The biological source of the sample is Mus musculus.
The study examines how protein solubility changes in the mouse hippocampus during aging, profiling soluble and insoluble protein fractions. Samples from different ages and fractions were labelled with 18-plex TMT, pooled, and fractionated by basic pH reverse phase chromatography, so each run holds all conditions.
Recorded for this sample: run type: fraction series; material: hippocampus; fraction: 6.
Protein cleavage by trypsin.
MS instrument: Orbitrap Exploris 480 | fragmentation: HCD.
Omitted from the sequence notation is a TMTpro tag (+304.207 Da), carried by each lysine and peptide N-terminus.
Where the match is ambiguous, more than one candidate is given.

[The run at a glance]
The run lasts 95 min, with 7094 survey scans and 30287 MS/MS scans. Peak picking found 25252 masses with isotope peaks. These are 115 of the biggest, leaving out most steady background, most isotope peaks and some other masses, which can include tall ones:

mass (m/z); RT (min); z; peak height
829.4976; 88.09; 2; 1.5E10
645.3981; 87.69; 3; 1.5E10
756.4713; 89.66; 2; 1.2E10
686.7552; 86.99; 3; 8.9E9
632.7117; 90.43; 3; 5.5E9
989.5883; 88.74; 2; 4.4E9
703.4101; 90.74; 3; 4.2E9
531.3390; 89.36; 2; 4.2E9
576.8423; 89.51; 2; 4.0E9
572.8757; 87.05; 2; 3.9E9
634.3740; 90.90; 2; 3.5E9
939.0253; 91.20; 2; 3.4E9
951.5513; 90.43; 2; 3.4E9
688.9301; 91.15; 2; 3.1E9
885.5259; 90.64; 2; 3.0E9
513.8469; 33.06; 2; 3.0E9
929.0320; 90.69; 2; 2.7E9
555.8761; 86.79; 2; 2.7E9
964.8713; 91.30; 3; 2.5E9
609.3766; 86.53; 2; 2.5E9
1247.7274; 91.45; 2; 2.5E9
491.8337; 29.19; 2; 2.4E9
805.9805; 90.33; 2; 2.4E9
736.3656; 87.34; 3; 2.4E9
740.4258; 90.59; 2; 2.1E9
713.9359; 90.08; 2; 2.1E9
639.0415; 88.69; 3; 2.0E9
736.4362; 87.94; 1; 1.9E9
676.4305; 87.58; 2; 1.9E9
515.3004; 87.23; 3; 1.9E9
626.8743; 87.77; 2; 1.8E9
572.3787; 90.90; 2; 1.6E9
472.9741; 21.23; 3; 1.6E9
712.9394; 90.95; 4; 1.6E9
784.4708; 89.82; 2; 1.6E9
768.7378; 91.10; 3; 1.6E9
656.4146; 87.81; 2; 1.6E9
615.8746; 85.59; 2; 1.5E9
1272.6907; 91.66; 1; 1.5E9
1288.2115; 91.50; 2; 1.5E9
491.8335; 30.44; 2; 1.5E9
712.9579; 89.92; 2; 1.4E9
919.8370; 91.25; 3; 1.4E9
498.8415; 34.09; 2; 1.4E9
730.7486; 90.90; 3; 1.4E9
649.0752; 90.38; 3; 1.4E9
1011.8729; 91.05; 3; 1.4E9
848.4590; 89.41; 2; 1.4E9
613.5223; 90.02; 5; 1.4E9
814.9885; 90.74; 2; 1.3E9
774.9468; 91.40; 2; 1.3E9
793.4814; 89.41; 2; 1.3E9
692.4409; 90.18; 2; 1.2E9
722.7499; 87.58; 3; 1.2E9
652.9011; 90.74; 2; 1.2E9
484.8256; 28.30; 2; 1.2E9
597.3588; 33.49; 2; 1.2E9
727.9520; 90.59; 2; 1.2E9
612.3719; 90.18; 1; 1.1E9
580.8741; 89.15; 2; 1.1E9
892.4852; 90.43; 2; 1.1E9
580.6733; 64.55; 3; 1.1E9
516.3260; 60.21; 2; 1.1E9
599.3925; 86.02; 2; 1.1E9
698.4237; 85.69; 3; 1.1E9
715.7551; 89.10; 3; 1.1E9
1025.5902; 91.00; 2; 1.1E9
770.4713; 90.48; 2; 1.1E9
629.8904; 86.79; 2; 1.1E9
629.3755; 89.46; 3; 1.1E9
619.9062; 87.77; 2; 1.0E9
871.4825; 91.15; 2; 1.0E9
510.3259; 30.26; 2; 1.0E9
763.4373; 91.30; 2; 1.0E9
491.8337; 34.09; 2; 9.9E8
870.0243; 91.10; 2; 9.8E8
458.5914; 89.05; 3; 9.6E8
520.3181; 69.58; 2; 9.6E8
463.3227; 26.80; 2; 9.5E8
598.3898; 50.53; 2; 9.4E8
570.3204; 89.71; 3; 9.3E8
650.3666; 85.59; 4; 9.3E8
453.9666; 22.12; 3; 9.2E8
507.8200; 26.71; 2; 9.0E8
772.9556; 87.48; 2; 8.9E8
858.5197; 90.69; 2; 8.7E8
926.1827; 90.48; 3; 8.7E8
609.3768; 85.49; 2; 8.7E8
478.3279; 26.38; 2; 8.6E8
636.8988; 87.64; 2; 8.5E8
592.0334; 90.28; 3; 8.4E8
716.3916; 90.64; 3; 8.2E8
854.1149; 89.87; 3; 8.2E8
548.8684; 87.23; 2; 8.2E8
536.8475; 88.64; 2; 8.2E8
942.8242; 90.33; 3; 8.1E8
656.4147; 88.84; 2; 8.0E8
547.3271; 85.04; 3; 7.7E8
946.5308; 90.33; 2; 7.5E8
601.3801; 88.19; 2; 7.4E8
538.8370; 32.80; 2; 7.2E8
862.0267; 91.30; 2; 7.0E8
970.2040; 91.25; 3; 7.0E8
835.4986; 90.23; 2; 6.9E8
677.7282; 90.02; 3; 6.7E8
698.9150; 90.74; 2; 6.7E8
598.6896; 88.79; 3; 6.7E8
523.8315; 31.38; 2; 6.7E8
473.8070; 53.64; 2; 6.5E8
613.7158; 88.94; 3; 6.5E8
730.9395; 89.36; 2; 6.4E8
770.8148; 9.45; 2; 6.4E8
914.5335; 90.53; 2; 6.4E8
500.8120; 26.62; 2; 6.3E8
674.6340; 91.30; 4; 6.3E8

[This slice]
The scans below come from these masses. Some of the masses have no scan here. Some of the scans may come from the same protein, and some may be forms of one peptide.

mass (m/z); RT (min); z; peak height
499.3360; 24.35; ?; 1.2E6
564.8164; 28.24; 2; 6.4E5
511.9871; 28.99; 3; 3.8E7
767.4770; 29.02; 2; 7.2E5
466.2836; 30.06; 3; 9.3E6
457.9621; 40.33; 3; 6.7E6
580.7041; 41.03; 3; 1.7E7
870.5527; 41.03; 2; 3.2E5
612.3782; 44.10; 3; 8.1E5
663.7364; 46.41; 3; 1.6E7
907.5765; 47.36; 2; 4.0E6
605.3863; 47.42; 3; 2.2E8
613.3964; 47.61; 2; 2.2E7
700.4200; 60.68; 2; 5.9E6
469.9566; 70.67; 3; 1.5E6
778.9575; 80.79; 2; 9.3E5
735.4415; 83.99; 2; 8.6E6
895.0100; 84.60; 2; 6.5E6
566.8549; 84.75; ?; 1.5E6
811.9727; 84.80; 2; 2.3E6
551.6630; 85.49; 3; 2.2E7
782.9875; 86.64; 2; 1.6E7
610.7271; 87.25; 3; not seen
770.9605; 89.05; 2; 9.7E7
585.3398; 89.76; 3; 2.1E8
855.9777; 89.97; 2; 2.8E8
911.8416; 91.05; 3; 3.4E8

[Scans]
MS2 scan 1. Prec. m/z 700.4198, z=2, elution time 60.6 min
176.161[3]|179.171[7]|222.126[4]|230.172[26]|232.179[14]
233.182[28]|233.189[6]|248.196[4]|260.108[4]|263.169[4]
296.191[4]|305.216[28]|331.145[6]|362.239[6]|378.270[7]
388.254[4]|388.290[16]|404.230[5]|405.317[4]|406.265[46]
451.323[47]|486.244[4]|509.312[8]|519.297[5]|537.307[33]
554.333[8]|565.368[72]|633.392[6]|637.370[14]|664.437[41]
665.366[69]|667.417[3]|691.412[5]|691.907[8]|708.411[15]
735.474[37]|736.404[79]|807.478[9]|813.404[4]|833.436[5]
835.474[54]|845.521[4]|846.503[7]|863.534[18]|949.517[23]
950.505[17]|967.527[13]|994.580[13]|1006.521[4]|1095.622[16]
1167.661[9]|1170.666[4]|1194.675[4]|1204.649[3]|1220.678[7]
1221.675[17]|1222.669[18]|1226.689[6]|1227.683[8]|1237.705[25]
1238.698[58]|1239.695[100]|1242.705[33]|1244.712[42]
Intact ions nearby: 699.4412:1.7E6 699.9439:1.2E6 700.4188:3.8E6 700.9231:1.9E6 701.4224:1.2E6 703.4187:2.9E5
Suggested sequence: TMQAVNK (99%)
Marked peaks: 736.40 b4, 565.37 y2, 665.37 b3, 835.47 b5, 451.32 y1, 406.27 b1, 664.44 y3, 735.47 y4, 537.31 b2, 305.22 intact tag, 949.52 b6, 863.53 y5, 708.41 a4, 637.37 a3, 994.58 y6, 807.48 a5, 509.31 a2, 691.91 precursor-NH3²⁺, 846.50 y5-NH3, 378.27 a1, 331.15 int. MQA, 691.41 precursor-H2O²⁺, 519.30 b2-H2O, 260.11 int. MQ

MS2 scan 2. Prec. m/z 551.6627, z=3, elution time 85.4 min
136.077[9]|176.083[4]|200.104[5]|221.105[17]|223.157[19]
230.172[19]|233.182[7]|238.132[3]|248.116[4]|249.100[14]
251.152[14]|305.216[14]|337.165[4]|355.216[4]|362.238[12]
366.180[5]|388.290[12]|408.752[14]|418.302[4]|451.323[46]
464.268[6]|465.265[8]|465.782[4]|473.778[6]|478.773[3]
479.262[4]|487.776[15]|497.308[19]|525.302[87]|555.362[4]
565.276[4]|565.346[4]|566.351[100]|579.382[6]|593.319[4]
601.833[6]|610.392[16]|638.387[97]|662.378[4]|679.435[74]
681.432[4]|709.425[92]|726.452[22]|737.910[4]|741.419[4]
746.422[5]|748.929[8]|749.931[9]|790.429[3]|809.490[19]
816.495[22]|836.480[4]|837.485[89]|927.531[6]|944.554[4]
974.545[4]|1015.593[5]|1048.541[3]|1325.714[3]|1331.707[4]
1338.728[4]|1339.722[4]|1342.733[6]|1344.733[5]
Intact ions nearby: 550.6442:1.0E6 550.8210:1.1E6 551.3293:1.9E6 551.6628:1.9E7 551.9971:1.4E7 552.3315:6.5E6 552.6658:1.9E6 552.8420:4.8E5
Suggested sequence: GYIAQHLDK (99%)
Marked peaks: 566.35 y2, 638.39 b3, 709.43 b4, 837.49 b5, 525.30 b2, 679.44 y3, 451.32 y1, 816.50 y4, 223.16 int. HL-CO, 497.31 a2, 809.49 a5, 610.39 a3, 487.78 b6²⁺, 305.22 intact tag, 251.15 int. HL, 408.75 y4²⁺, 362.24 b1, 136.08 Y immonium, 464.27 y5-NH3²⁺, 601.83 b8²⁺, 927.53 y5-NH3, 200.10 int. AQ, 1015.59 y6, 366.18 int. HLD, 681.43 a4, 944.55 y5, 593.32 b8-NH3²⁺, 974.55 b6, 337.17 int. AQH, 479.26 b6-NH3²⁺, 478.77 b6-H2O²⁺

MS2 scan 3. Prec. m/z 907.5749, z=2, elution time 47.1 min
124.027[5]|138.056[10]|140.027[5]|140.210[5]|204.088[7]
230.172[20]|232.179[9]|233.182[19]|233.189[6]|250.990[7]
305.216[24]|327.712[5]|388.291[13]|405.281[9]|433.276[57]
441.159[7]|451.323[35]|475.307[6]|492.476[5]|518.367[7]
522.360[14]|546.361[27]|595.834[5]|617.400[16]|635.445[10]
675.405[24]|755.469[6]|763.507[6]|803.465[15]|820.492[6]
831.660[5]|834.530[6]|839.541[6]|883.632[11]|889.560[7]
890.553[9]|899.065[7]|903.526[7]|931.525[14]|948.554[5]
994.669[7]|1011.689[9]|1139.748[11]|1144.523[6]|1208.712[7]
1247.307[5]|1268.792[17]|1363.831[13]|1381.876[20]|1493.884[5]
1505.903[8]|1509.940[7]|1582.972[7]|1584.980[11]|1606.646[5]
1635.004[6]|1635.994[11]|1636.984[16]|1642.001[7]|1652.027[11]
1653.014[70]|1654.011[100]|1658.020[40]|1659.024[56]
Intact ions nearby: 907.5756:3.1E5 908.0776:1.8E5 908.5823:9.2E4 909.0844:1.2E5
Suggested sequence: QIEQQKK (99%)
Marked peaks: 433.28 b1, 451.32 y1, 546.36 b2, 675.41 b3, 305.22 intact tag, 1381.88 y6, 1268.79 y5, 803.47 b4, 931.53 b5, 1363.83 b6, 1139.75 y4, 883.63 y2, 405.28 a1, 1011.69 y3, 994.67 y3-NH3, 903.53 a5, 518.37 a2, 899.07 precursor-NH3²⁺

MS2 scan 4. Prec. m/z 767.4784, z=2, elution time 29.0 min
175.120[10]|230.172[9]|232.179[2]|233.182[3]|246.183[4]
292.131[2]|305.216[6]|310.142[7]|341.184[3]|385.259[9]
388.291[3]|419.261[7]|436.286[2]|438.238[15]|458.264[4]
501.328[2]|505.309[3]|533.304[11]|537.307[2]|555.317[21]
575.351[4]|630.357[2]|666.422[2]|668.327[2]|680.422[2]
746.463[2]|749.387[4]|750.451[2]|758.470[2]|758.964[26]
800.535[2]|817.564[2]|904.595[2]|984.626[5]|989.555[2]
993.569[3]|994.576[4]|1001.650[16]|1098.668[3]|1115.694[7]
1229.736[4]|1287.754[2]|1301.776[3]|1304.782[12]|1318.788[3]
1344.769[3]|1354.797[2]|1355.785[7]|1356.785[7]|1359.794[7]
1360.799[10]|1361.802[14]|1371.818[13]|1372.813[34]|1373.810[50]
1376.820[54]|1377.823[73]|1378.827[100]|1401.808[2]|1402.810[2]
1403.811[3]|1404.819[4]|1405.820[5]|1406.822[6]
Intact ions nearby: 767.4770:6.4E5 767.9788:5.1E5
Suggested sequence: NNPSKPLR (99%)
Marked peaks: 758.96 precursor-NH3²⁺, 1001.65 y6, 533.30 b2, 175.12 y1, 385.26 y3, 1115.69 y7, 419.26 b1, 305.22 intact tag, 984.63 y6-NH3, 575.35 b5²⁺, 1098.67 y7-NH3, 505.31 a2, 758.47 precursor-H2O²⁺, 904.60 y5, 817.56 y4, 800.54 y4-NH3, 501.33 y6²⁺, 680.42 b7²⁺, 630.36 b3

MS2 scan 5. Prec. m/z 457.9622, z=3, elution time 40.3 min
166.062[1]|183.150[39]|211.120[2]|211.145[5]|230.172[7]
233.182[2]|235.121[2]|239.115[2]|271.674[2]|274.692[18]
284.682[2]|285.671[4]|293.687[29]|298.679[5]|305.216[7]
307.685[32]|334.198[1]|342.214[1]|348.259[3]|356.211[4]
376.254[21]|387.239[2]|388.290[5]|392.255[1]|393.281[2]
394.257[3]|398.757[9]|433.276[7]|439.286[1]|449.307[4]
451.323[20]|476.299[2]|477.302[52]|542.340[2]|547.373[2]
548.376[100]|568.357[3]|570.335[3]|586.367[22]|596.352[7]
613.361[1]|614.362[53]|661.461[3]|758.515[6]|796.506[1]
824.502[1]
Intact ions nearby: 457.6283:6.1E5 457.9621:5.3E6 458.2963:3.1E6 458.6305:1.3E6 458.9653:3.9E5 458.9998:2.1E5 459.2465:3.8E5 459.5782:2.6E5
Suggested sequence: ATHPLPK (99%)
Marked peaks: 548.38 y2, 614.36 b3, 477.30 b2, 183.15 int. PL-CO, 307.69 b3²⁺, 586.37 a3, 376.25 b1, 451.32 y1, 274.69 y2²⁺, 596.35 b3-H2O, 305.22 intact tag, 758.52 y4, 211.15 int. PL, 298.68 b3-H2O²⁺, 449.31 a2, 356.21 b4²⁺, 661.46 y3, 348.26 a1, 235.12 int. HP, 211.12 int. TH-CO, 239.12 int. TH, 824.50 b5, 796.51 a5

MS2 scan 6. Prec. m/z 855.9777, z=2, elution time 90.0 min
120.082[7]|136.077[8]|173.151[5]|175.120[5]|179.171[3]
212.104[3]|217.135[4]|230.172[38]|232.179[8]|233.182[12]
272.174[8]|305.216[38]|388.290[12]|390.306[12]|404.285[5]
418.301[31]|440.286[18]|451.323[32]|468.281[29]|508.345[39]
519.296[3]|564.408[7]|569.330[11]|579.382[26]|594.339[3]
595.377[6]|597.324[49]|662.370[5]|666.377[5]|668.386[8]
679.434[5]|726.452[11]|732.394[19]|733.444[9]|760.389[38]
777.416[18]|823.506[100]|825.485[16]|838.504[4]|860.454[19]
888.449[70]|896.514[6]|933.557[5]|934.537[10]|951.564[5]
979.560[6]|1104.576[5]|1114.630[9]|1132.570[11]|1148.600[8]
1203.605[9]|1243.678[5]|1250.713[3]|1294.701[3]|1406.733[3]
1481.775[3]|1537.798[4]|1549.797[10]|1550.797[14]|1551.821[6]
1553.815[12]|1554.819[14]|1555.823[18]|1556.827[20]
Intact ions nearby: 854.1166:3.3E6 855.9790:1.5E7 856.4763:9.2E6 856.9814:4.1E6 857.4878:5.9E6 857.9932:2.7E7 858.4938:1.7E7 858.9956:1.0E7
Suggested sequence: YEYQPFAGK (99%)
Marked peaks: 823.51 y5, 888.45 b4, 597.32 b2, 508.35 y2, 760.39 b3, 305.22 intact tag, 451.32 y1, 468.28 b1, 579.38 y3, 860.45 a4, 732.39 a3, 440.29 a1, 726.45 y4, 569.33 a2, 1132.57 b6, 934.54 y6-NH3, 1203.61 b7, 1114.63 y7, 136.08 Y immonium, 120.08 F immonium, 1104.58 a6, 951.56 y6, 1243.68 y8

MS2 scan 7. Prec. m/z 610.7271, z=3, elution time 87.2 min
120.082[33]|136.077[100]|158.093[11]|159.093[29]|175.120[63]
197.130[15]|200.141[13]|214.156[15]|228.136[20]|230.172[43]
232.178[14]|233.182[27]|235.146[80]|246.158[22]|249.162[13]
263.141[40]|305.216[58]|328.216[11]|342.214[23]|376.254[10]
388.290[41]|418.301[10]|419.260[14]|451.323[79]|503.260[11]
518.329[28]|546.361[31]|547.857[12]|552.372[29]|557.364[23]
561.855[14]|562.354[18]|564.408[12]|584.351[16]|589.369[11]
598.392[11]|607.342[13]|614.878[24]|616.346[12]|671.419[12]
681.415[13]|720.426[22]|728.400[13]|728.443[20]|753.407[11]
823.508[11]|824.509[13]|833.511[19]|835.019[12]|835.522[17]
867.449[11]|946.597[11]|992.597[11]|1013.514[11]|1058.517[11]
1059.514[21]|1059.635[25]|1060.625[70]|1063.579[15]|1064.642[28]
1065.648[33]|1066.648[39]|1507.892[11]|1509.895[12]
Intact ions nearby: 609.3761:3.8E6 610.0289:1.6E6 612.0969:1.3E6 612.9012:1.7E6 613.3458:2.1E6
Suggested sequence: KTVDDVIK (90%)
Marked peaks: 451.32 y1, 305.22 intact tag, 518.33 b4-NH3²⁺, 584.35 b5²⁺, 681.42 b7-H2O²⁺, 564.41 y2, 992.60 y6

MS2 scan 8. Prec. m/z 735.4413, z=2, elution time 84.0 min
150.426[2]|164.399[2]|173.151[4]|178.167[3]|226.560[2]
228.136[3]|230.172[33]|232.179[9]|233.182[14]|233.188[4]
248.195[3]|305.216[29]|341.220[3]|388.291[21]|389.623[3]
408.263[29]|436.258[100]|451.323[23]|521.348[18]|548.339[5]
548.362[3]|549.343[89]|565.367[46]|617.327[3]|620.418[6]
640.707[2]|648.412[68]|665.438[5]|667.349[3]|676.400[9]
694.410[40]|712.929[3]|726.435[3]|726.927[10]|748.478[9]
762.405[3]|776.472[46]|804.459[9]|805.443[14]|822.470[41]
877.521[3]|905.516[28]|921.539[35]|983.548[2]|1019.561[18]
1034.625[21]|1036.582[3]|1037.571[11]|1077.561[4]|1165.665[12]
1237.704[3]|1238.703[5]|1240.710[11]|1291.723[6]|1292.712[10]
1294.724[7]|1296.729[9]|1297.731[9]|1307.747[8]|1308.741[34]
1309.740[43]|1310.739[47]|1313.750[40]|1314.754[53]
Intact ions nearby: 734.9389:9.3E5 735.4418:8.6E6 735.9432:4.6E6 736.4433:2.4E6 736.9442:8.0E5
Suggested sequence: MIVQENK (99%)
Marked peaks: 436.26 b1, 549.34 b2, 648.41 b3, 776.47 b4, 565.37 y2, 822.47 y4, 694.41 y3, 921.54 y5, 305.22 intact tag, 408.26 a1, 905.52 b5, 451.32 y1, 1034.63 y6, 1019.56 b6, 521.35 a2, 805.44 y4-NH3, 726.93 precursor-NH3²⁺, 676.40 y3-H2O, 804.46 y4-H2O, 748.48 a4, 620.42 a3, 548.34 y2-NH3, 877.52 a5, 228.14 int. VQ, 341.22 int. IVQ, 726.44 precursor-H2O²⁺

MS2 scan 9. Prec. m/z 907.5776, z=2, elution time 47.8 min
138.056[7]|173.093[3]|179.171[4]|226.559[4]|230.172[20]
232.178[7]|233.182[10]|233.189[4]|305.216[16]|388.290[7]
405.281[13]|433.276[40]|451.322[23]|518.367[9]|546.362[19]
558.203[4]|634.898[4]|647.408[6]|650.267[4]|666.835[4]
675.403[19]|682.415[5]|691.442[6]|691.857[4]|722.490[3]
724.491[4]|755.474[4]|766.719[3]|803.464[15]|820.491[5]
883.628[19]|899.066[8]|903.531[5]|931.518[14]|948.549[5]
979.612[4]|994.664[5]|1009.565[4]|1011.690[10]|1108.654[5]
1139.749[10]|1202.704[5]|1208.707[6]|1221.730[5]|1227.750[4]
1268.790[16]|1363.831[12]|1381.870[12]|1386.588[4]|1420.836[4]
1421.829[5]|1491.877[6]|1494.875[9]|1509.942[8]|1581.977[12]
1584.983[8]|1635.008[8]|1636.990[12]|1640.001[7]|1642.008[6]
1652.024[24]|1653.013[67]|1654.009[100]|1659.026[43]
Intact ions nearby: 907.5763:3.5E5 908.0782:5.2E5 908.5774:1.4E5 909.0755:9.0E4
The same precursor as scan 3. Recurring here: that scan's b5, b6, y1, y2, y3, y4, y5 and y6.
Suggested sequence: QIEQQKK (99%)
Marked peaks: 433.28 b1, 451.32 y1, 883.63 y2, 546.36 b2, 675.40 b3, 1268.79 y5, 305.22 intact tag, 803.46 b4, 931.52 b5, 405.28 a1, 1363.83 b6, 1381.87 y6, 1139.75 y4, 1011.69 y3, 518.37 a2, 899.07 precursor-NH3²⁺, 647.41 a3, 691.44 y6²⁺, 682.42 b6²⁺, 994.66 y3-NH3, 903.53 a5, 634.90 y5²⁺

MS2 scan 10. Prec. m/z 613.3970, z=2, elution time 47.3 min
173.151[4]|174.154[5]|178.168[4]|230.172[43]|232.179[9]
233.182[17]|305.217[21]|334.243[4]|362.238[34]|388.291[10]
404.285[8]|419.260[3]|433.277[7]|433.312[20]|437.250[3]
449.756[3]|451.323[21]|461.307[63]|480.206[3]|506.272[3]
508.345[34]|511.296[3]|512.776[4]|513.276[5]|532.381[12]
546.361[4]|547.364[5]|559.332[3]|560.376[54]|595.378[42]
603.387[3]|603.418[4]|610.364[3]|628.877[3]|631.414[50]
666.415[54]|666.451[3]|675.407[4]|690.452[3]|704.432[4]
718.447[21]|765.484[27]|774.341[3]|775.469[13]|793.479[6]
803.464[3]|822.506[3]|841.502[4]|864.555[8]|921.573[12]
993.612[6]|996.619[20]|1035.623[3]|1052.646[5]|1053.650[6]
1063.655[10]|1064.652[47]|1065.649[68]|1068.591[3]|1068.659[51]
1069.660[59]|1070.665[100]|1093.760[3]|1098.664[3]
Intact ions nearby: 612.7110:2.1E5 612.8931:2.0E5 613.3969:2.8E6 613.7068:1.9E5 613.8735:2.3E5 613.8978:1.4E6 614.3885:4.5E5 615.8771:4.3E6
Suggested sequence: GVVASGK (99%)
Marked peaks: 461.31 b2, 560.38 b3, 666.42 y4, 631.41 b4, 595.38 y3, 508.35 y2, 362.24 b1, 765.48 y5, 718.45 b5, 451.32 y1, 305.22 intact tag, 433.31 a2, 775.47 b6, 532.38 a3, 864.56 y6, 603.42 a4, 334.24 a1, 690.45 a5

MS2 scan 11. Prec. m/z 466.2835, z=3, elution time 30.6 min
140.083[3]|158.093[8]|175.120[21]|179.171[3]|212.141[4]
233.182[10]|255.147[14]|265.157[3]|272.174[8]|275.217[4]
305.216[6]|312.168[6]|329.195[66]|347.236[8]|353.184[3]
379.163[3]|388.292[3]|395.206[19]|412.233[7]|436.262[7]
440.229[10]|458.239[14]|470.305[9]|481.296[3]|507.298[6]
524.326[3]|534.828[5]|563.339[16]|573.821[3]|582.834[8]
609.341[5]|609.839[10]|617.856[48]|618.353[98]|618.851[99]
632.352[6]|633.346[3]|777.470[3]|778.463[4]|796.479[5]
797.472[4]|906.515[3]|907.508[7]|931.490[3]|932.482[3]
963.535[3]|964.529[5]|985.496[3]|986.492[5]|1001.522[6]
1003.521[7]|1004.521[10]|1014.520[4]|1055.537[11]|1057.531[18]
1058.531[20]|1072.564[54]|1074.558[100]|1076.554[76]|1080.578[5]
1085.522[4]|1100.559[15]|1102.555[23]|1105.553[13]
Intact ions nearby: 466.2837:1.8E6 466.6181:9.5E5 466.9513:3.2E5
Suggested sequence: MAKEGPR (99%)
Marked peaks: 329.20 y3, 175.12 y1, 563.34 b5²⁺, 255.15 y2-NH3, 458.24 y4, 440.23 y4-H2O, 470.31 b3²⁺, 272.17 y2, 158.09 y1-NH3, 436.26 b1, 507.30 b2, 312.17 y3-NH3, 305.22 intact tag, 534.83 b4²⁺, 481.30 y6²⁺

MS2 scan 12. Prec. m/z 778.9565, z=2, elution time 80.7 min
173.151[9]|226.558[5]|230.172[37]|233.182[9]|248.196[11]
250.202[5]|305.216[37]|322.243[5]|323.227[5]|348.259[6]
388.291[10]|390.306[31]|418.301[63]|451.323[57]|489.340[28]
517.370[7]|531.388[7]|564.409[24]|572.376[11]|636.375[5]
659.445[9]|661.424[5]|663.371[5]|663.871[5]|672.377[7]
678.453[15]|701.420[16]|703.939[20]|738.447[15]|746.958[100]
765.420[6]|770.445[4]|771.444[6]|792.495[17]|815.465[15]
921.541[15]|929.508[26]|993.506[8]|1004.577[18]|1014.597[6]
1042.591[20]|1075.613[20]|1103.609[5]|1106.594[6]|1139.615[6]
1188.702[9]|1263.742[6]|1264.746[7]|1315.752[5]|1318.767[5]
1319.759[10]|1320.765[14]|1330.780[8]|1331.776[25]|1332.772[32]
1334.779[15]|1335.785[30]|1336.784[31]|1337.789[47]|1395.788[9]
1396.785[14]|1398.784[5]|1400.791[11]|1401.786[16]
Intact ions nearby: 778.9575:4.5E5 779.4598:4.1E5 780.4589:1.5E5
Suggested sequence: LAM[Oxidation]ENNIK (99%)
Marked peaks: 746.96 precursor-CH4SO²⁺, 418.30 b1, 451.32 y1, 305.22 intact tag, 390.31 a1, 489.34 b2, 929.51 b6-CH4SO, 564.41 y2, 1042.59 b7-CH4SO, 1075.61 y7-CH4SO, 1004.58 y6-CH4SO, 792.50 y4, 701.42 b4-CH4SO, 921.54 y5, 678.45 y3, 815.47 b5-CH4SO, 572.38 b3-CH4SO, 993.51 b6, 1106.59 b7, 765.42 b4, 1139.62 y7, 661.42 y3-NH3, 636.38 b3, 770.45 precursor-NH3²⁺

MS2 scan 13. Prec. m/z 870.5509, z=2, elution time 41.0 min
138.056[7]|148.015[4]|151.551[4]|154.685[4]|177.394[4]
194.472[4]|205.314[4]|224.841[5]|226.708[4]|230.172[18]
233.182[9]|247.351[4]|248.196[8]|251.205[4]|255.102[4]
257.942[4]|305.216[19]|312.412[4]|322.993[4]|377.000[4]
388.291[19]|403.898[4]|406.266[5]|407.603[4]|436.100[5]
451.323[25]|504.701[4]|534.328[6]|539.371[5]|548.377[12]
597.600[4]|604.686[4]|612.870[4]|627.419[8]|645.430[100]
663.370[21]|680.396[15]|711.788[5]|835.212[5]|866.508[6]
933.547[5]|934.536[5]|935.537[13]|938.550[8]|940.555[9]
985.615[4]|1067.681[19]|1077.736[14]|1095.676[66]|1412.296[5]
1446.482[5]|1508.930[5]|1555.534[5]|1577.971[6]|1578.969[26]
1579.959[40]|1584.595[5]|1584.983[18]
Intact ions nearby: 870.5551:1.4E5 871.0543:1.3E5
Suggested sequence: TQEKPPK (98%)
Marked peaks: 645.43 y3, 1095.68 b4, 451.32 y1, 663.37 b3, 1067.68 a4, 305.22 intact tag, 1077.74 y4, 548.38 y2, 627.42 y3-H2O, 534.33 b2, 406.27 b1, 539.37 y4²⁺

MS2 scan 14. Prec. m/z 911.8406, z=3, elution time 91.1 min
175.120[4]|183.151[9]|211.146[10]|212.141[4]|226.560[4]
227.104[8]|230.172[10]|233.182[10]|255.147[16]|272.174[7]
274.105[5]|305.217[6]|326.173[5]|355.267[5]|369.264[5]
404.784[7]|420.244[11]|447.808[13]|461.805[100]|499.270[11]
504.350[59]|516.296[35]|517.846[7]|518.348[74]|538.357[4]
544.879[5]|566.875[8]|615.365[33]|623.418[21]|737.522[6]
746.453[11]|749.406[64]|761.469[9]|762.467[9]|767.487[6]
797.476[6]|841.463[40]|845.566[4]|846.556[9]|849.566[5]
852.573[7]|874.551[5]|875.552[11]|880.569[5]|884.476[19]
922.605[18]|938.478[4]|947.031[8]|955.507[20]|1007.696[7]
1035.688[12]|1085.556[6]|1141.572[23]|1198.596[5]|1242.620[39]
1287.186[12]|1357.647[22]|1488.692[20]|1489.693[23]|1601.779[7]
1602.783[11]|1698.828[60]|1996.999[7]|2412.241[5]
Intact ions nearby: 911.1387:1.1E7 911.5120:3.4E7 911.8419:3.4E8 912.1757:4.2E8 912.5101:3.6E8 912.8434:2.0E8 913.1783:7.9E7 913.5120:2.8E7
Suggested sequence: KANIPIMDTGENPEVPFPR (99%)
Marked peaks: 461.81 b3²⁺, 518.35 b4²⁺, 1698.83 y15, 841.46 y7, 1242.62 y11, 516.30 y4, 615.37 y5, 1141.57 y10, 1489.69 y13+i, 1357.65 y12, 623.42 b6²⁺, 955.51 y8, 1488.69 y13, 922.61 b3, 255.15 y2-NH3, 1035.69 b4, 746.45 b8²⁺, 499.27 y4-NH3, 1602.78 y14+i, 211.15 int. IP, 183.15 int. IP-CO, 947.03 b12²⁺, 566.88 b5²⁺, 227.10 int. PE, 272.17 y2, 404.78 b2²⁺, 1601.78 y14, 1997.00 y18, 1007.70 a4, 737.52 b1, 305.22 intact tag, 369.26 b1²⁺, 326.17 int. PEV, 274.11 int. DTG, 938.48 y8-NH3, 175.12 y1

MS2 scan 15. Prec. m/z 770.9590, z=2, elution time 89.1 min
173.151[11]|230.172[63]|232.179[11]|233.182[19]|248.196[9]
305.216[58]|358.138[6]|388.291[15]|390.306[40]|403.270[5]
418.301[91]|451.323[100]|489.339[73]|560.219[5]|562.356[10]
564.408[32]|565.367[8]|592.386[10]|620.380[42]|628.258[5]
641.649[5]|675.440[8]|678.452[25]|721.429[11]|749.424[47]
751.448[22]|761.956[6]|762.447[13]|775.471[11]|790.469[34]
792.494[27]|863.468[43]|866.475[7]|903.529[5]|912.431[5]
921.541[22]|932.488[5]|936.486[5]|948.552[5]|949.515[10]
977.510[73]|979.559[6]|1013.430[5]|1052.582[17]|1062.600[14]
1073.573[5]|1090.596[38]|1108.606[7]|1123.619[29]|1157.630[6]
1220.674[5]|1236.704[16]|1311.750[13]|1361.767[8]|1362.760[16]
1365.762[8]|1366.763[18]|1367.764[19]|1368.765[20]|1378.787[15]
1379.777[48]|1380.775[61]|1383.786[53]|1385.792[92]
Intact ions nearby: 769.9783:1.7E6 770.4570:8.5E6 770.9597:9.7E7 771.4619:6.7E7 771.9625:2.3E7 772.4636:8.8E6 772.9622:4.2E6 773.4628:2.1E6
Relative to scan 12, the neutral mass is about 16.00 Da lighter. The peaks in common include scan 12's b1, b2, y1, y2, y3, y4 and y5. Moved by the same mass: scan 12's b3 to 620.38, b4 to 749.42, b6 to 977.51, b7 to 1090.60, y7 to 1123.62.
Suggested sequence: LAMENNIK (99%)
Marked peaks: 451.32 y1, 418.30 b1, 489.34 b2, 977.51 b6, 305.22 intact tag, 749.42 b4, 863.47 b5, 620.38 b3, 390.31 a1, 1090.60 b7, 564.41 y2, 1123.62 y7, 792.49 y4, 678.45 y3, 921.54 y5, 1052.58 y6, 1062.60 a7, 762.45 precursor-NH3²⁺, 721.43 a4, 775.47 y4-NH3, 949.52 a6, 592.39 a3, 358.14 int. ENN, 761.96 precursor-H2O²⁺, 903.53 y5-H2O, 1073.57 b7-NH3

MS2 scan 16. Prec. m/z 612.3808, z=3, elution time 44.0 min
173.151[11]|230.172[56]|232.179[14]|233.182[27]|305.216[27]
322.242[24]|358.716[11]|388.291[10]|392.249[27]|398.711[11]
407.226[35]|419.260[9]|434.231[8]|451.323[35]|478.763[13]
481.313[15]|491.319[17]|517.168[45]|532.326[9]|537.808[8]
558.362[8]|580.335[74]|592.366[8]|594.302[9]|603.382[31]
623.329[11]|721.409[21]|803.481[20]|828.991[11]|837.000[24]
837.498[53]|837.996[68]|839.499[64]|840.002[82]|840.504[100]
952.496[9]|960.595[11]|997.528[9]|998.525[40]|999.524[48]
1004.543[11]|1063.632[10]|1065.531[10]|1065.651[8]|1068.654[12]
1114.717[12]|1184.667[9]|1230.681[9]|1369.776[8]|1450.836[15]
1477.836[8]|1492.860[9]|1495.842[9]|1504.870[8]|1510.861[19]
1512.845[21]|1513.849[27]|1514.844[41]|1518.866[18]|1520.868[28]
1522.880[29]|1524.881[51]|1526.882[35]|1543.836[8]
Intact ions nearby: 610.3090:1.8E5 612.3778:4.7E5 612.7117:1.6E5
Suggested sequence: SVTEGSSKK (90%)
Marked peaks: 451.32 y1, 305.22 intact tag, 392.25 b1, 721.41 b4, 491.32 b2, 1114.72 y5, 952.50 b7, 592.37 b3

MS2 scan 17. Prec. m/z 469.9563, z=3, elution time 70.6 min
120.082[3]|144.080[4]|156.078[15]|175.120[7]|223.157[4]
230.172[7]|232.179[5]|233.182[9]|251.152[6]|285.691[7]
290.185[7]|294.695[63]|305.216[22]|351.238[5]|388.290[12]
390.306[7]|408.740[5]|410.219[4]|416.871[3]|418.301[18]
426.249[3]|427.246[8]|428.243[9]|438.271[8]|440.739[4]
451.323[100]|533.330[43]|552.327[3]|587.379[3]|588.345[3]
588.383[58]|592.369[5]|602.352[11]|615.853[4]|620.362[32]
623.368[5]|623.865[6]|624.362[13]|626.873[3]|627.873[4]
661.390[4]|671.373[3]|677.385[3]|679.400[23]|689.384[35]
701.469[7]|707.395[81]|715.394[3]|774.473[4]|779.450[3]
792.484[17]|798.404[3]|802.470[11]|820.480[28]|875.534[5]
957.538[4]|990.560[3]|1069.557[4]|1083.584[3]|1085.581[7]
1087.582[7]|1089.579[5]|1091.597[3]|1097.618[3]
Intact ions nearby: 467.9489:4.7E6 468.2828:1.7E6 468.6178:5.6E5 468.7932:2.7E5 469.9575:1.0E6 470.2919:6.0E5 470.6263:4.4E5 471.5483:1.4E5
Suggested sequence: LDSSLHK (99%)
Marked peaks: 451.32 y1, 707.40 b4, 294.70 y2²⁺, 588.38 y2, 533.33 b2, 689.38 b4-H2O, 620.36 b3, 820.48 b5, 679.40 a4, 305.22 intact tag, 418.30 b1, 792.48 a5, 602.35 b3-H2O, 802.47 b5-H2O, 438.27 y5²⁺, 701.47 y3, 390.31 a1, 251.15 int. LH, 592.37 a3, 351.24 y3²⁺, 875.53 y5, 223.16 int. LH-CO, 957.54 b6, 990.56 y6

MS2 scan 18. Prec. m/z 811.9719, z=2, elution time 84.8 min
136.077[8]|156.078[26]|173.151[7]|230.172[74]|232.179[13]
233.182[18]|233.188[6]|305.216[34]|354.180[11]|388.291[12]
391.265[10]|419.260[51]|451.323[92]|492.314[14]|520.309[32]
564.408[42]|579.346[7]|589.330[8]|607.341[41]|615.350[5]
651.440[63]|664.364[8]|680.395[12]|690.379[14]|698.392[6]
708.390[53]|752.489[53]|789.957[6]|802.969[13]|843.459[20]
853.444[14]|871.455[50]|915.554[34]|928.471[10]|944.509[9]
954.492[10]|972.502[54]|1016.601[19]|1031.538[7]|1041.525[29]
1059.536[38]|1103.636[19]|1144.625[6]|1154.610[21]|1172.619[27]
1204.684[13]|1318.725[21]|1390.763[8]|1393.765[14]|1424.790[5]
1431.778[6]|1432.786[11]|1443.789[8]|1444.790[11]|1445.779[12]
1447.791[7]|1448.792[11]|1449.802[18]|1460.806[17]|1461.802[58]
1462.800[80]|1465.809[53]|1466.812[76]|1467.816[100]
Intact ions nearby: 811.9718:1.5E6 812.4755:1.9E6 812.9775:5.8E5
Suggested sequence: NTSTYTSLK (99%)
Marked peaks: 451.32 y1, 651.44 y3, 972.50 b6, 708.39 b4, 752.49 y4, 419.26 b1, 871.46 b5, 564.41 y2, 607.34 b3, 1059.54 b7, 305.22 intact tag, 915.55 y5, 520.31 b2, 1041.53 b7-H2O, 1172.62 b8, 1154.61 b8-H2O, 843.46 a5, 1016.60 y6, 1103.64 y7, 853.44 b5-H2O, 690.38 b4-H2O, 492.31 a2, 1204.68 y8, 802.97 precursor-H2O²⁺, 680.40 a4, 391.27 a1, 954.49 b6-H2O, 944.51 a6, 136.08 Y immonium, 589.33 b3-H2O, 1031.54 a7, 579.35 a3, 1144.63 a8

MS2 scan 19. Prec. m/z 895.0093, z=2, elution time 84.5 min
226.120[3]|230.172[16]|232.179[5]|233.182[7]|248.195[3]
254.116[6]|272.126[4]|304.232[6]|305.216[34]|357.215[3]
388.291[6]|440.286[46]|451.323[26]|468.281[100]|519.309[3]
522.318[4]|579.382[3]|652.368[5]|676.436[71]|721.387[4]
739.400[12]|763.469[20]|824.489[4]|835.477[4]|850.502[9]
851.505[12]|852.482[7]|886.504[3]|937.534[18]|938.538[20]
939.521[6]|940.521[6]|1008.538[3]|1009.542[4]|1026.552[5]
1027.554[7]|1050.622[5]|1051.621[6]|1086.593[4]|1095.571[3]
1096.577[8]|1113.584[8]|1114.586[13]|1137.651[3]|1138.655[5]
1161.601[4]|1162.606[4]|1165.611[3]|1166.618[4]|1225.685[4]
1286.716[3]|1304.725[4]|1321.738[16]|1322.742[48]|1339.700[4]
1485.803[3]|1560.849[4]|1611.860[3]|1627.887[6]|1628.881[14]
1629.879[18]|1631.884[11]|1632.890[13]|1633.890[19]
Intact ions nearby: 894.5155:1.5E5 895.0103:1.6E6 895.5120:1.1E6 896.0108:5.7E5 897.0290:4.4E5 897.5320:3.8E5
Suggested sequence: YPSSISSSPQK (99%)
Marked peaks: 468.28 b1, 676.44 y3, 440.29 a1, 305.22 intact tag, 451.32 y1, 763.47 y4, 938.54 y6+i, 937.53 y6, 1321.74 y10, 739.40 b4, 850.50 y5, 1113.58 b8, 852.48 b5, 940.52 b6+i, 254.12 int. PSS-H2O, 939.52 b6, 1051.62 y7+i, 652.37 b3, 1026.55 b7, 1050.62 y7, 824.49 a5, 721.39 b4-H2O, 272.13 int. PSS, 1095.57 b8-H2O, 579.38 y2, 886.50 precursor-NH3²⁺, 226.12 int. PQ, 1137.65 y8, 1008.54 b7-H2O

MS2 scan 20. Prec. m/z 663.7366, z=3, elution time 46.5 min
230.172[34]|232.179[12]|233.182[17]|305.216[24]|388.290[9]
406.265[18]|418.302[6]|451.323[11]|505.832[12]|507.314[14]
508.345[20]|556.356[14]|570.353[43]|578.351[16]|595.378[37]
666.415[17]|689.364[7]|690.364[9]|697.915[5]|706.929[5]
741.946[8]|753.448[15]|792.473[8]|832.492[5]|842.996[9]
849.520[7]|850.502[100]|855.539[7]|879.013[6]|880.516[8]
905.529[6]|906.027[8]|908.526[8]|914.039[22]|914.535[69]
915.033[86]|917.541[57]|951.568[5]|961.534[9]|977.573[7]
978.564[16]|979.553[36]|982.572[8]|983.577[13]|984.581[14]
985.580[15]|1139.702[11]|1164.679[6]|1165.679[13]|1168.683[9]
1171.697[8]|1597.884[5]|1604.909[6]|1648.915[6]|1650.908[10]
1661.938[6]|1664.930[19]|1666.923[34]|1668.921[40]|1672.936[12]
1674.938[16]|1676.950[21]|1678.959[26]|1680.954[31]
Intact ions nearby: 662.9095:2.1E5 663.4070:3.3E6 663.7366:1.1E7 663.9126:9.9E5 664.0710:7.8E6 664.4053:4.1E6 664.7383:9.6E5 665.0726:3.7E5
Suggested sequence: TTAKEPSASGK (99%)
Marked peaks: 850.50 y6, 570.35 b5²⁺, 595.38 y3, 979.55 y7, 305.22 intact tag, 508.35 y2, 406.27 b1, 666.42 y4, 578.35 b3, 753.45 y5, 507.31 b2, 505.83 b4²⁺, 451.32 y1, 1139.70 b5, 961.53 y7-H2O, 741.95 y9²⁺, 792.47 y10²⁺, 832.49 y6-H2O, 697.92 b8²⁺

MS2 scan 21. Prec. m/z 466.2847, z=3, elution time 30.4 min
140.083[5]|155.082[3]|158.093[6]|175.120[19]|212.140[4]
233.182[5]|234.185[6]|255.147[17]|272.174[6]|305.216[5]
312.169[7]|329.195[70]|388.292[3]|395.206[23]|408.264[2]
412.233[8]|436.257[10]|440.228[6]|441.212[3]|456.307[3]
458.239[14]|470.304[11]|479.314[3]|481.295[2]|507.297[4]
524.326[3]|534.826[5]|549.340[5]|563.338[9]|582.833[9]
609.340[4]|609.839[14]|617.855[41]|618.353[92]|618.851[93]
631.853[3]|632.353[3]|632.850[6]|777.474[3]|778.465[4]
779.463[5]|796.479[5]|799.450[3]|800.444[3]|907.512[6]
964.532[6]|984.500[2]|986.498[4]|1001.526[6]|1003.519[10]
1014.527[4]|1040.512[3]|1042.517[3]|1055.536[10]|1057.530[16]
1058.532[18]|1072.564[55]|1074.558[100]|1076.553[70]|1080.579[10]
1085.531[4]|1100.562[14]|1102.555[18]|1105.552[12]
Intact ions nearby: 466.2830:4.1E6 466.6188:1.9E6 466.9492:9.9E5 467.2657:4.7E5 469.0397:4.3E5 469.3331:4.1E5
The same precursor as scan 11 and at about the same time. The peaks in common include scan 11's b3²⁺, b4²⁺, b5²⁺, y1, y2, y3, y4 and y6²⁺.
Suggested sequence: MAKEGPR (99%)
Marked peaks: 329.20 y3, 175.12 y1, 255.15 y2-NH3, 458.24 y4, 470.30 b3²⁺, 436.26 b1, 563.34 b5²⁺, 312.17 y3-NH3, 440.23 y4-H2O, 158.09 y1-NH3, 272.17 y2, 305.22 intact tag, 534.83 b4²⁺, 507.30 b2, 441.21 y4-NH3, 481.30 y6²⁺, 408.26 a1

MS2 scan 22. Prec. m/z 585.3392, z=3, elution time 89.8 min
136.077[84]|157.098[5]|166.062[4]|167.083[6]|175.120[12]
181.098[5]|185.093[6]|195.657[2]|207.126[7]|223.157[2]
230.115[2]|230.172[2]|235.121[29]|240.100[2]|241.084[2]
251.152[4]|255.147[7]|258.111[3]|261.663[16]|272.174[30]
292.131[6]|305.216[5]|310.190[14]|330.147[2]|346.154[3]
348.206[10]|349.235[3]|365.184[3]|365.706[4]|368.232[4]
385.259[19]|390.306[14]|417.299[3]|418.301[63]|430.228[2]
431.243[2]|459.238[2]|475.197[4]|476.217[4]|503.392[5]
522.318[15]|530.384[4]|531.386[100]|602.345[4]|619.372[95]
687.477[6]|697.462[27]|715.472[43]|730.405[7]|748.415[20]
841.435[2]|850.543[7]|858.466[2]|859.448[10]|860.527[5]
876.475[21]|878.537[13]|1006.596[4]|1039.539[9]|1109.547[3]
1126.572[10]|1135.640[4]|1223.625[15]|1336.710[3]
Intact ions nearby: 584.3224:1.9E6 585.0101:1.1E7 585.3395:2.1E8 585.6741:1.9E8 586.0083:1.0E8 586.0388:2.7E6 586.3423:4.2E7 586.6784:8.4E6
Suggested sequence: ILPSYQEPHLPR (99%)
Marked peaks: 531.39 b2, 619.37 y5, 136.08 Y immonium, 418.30 b1, 715.47 b4, 272.17 y2, 235.12 int. PH, 697.46 b4-H2O, 876.48 y7, 748.42 y6, 385.26 y3, 261.66 y4²⁺, 1223.63 y10, 522.32 y4, 310.19 y5²⁺, 390.31 a1, 878.54 b5, 175.12 y1, 348.21 int. PHL, 1126.57 y9, 859.45 y7-NH3, 1039.54 y8, 255.15 y2-NH3, 730.41 y6-H2O, 207.13 int. PH-CO, 850.54 a5, 687.48 a4, 167.08 int. PS-H2O, 292.13 int. YQ, 185.09 int. PS, 860.53 b5-H2O, 157.10 int. PS-CO, 305.22 intact tag, 503.39 a2, 602.35 y5-NH3, 1135.64 b7, 476.22 int. PSYQ, 1006.60 b6, 251.15 int. HL, 365.71 y6-H2O²⁺, 368.23 y3-NH3, 258.11 int. QE, 1109.55 y9-NH3, 1336.71 y11, 858.47 y7-H2O, 430.23 y7-NH3²⁺, 223.16 int. HL-CO, 230.12 int. QE-CO, 240.10 int. QE-H2O

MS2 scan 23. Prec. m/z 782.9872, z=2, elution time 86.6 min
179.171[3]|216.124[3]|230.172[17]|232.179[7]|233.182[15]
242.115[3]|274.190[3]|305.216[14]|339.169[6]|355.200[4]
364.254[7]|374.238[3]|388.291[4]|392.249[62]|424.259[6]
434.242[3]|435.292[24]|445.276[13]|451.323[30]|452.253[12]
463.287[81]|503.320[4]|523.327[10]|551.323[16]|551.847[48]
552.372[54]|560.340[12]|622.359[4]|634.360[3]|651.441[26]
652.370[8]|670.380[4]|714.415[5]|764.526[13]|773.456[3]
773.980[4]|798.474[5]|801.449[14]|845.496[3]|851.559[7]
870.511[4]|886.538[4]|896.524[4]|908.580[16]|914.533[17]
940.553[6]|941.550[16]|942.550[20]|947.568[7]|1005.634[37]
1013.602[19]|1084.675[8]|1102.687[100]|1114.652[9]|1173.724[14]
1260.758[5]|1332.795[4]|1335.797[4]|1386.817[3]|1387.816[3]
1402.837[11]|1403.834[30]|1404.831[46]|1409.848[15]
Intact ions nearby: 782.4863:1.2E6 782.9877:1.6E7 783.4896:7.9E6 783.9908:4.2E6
Suggested sequence: SAPPGSLVTK (99%)
Marked peaks: 1102.69 y8, 463.29 b2, 392.25 b1, 552.37 y2, 551.85 y8²⁺, 1005.63 y7, 451.32 y1, 651.44 y3, 435.29 a2, 1013.60 b8, 914.53 b7, 551.32 int. PPGSLV, 908.58 y6, 801.45 b6, 305.22 intact tag, 1173.72 y9, 445.28 b2-H2O, 764.53 y4, 560.34 b3, 452.25 int. PPGSL, 1114.65 b9, 1084.68 y8-H2O, 364.25 a1, 851.56 y5, 339.17 int. PPGS, 714.42 b5, 773.98 precursor-H2O²⁺, 896.52 b7-H2O, 886.54 a7, 503.32 y7²⁺, 355.20 int. PGSL, 773.46 a6, 242.12 int. PGS

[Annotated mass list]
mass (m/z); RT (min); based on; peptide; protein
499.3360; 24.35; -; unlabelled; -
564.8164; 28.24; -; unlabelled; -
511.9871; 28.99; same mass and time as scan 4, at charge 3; NNPSKPLR; Wdr1
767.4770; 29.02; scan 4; NNPSKPLR; Wdr1
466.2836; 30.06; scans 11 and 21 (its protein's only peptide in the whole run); MAKEGPR; Mobp (rests on one peptide)
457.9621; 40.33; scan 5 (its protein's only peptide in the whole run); ATHPLPK; Gatm (rests on one peptide)
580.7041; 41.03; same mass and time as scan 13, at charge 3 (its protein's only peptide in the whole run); TQEKPPK; Chmp3 (rests on one peptide)
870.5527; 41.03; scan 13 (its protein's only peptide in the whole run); TQEKPPK; Chmp3 (rests on one peptide)
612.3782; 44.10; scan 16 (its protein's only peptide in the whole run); SVTEGSSKK; Clpx (rests on one peptide)
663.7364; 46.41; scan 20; TTAKEPSASGK; Dpp6
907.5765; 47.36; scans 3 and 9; QIEQQKK; Atp6v1e1 (or a close relative)
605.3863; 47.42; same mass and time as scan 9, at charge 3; QIEQQKK; Atp6v1e1 (or a close relative)
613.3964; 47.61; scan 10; GVVASGK; Mpp2
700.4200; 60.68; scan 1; TMQAVNK; Chmp2b
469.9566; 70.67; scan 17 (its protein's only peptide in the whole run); LDSSLHK; Samd14 (rests on one peptide)
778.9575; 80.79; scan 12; LAM[Oxidation]ENNIK; Dbt
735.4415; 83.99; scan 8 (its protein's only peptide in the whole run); MIVQENK; Armc6 (rests on one peptide)
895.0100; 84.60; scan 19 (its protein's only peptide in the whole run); YPSSISSSPQK; Ubap2l (rests on one peptide)
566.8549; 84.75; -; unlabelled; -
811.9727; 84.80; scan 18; NTSTYTSLK; Pnpla8
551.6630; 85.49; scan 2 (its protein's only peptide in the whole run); GYIAQHLDK; Ndufaf5 (rests on one peptide)
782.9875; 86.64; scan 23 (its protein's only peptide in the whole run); SAPPGSLVTK; Pcdhgc5 (rests on one peptide)
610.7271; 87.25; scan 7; KTVDDVIK; Chmp2b
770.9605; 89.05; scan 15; LAMENNIK; Dbt
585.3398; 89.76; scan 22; ILPSYQEPHLPR; Mpp2
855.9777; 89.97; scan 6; YEYQPFAGK; Wdr1
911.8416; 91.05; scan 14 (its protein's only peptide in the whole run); KANIPIMDTGENPEVPFPR; Atp6v0a1 (rests on one peptide)

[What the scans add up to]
- Scans 1 and 7: 2 peptides of Charged multivesicular body protein 2b (Chmp2b, Q8BJF9). These scans cover residues 8-15 and 108-114 of its 213 residues.
- Scans 4 and 6: 2 peptides of WD repeat-containing protein 1 (Wdr1, O88342). These scans cover residues 96-104 and 307-314 of its 606 residues.
- Scans 10 and 22: 2 peptides of MAGUK p55 subfamily member 2 (Mpp2, Q9WV34). These scans cover residues 215-226 and 436-442 of its 552 residues.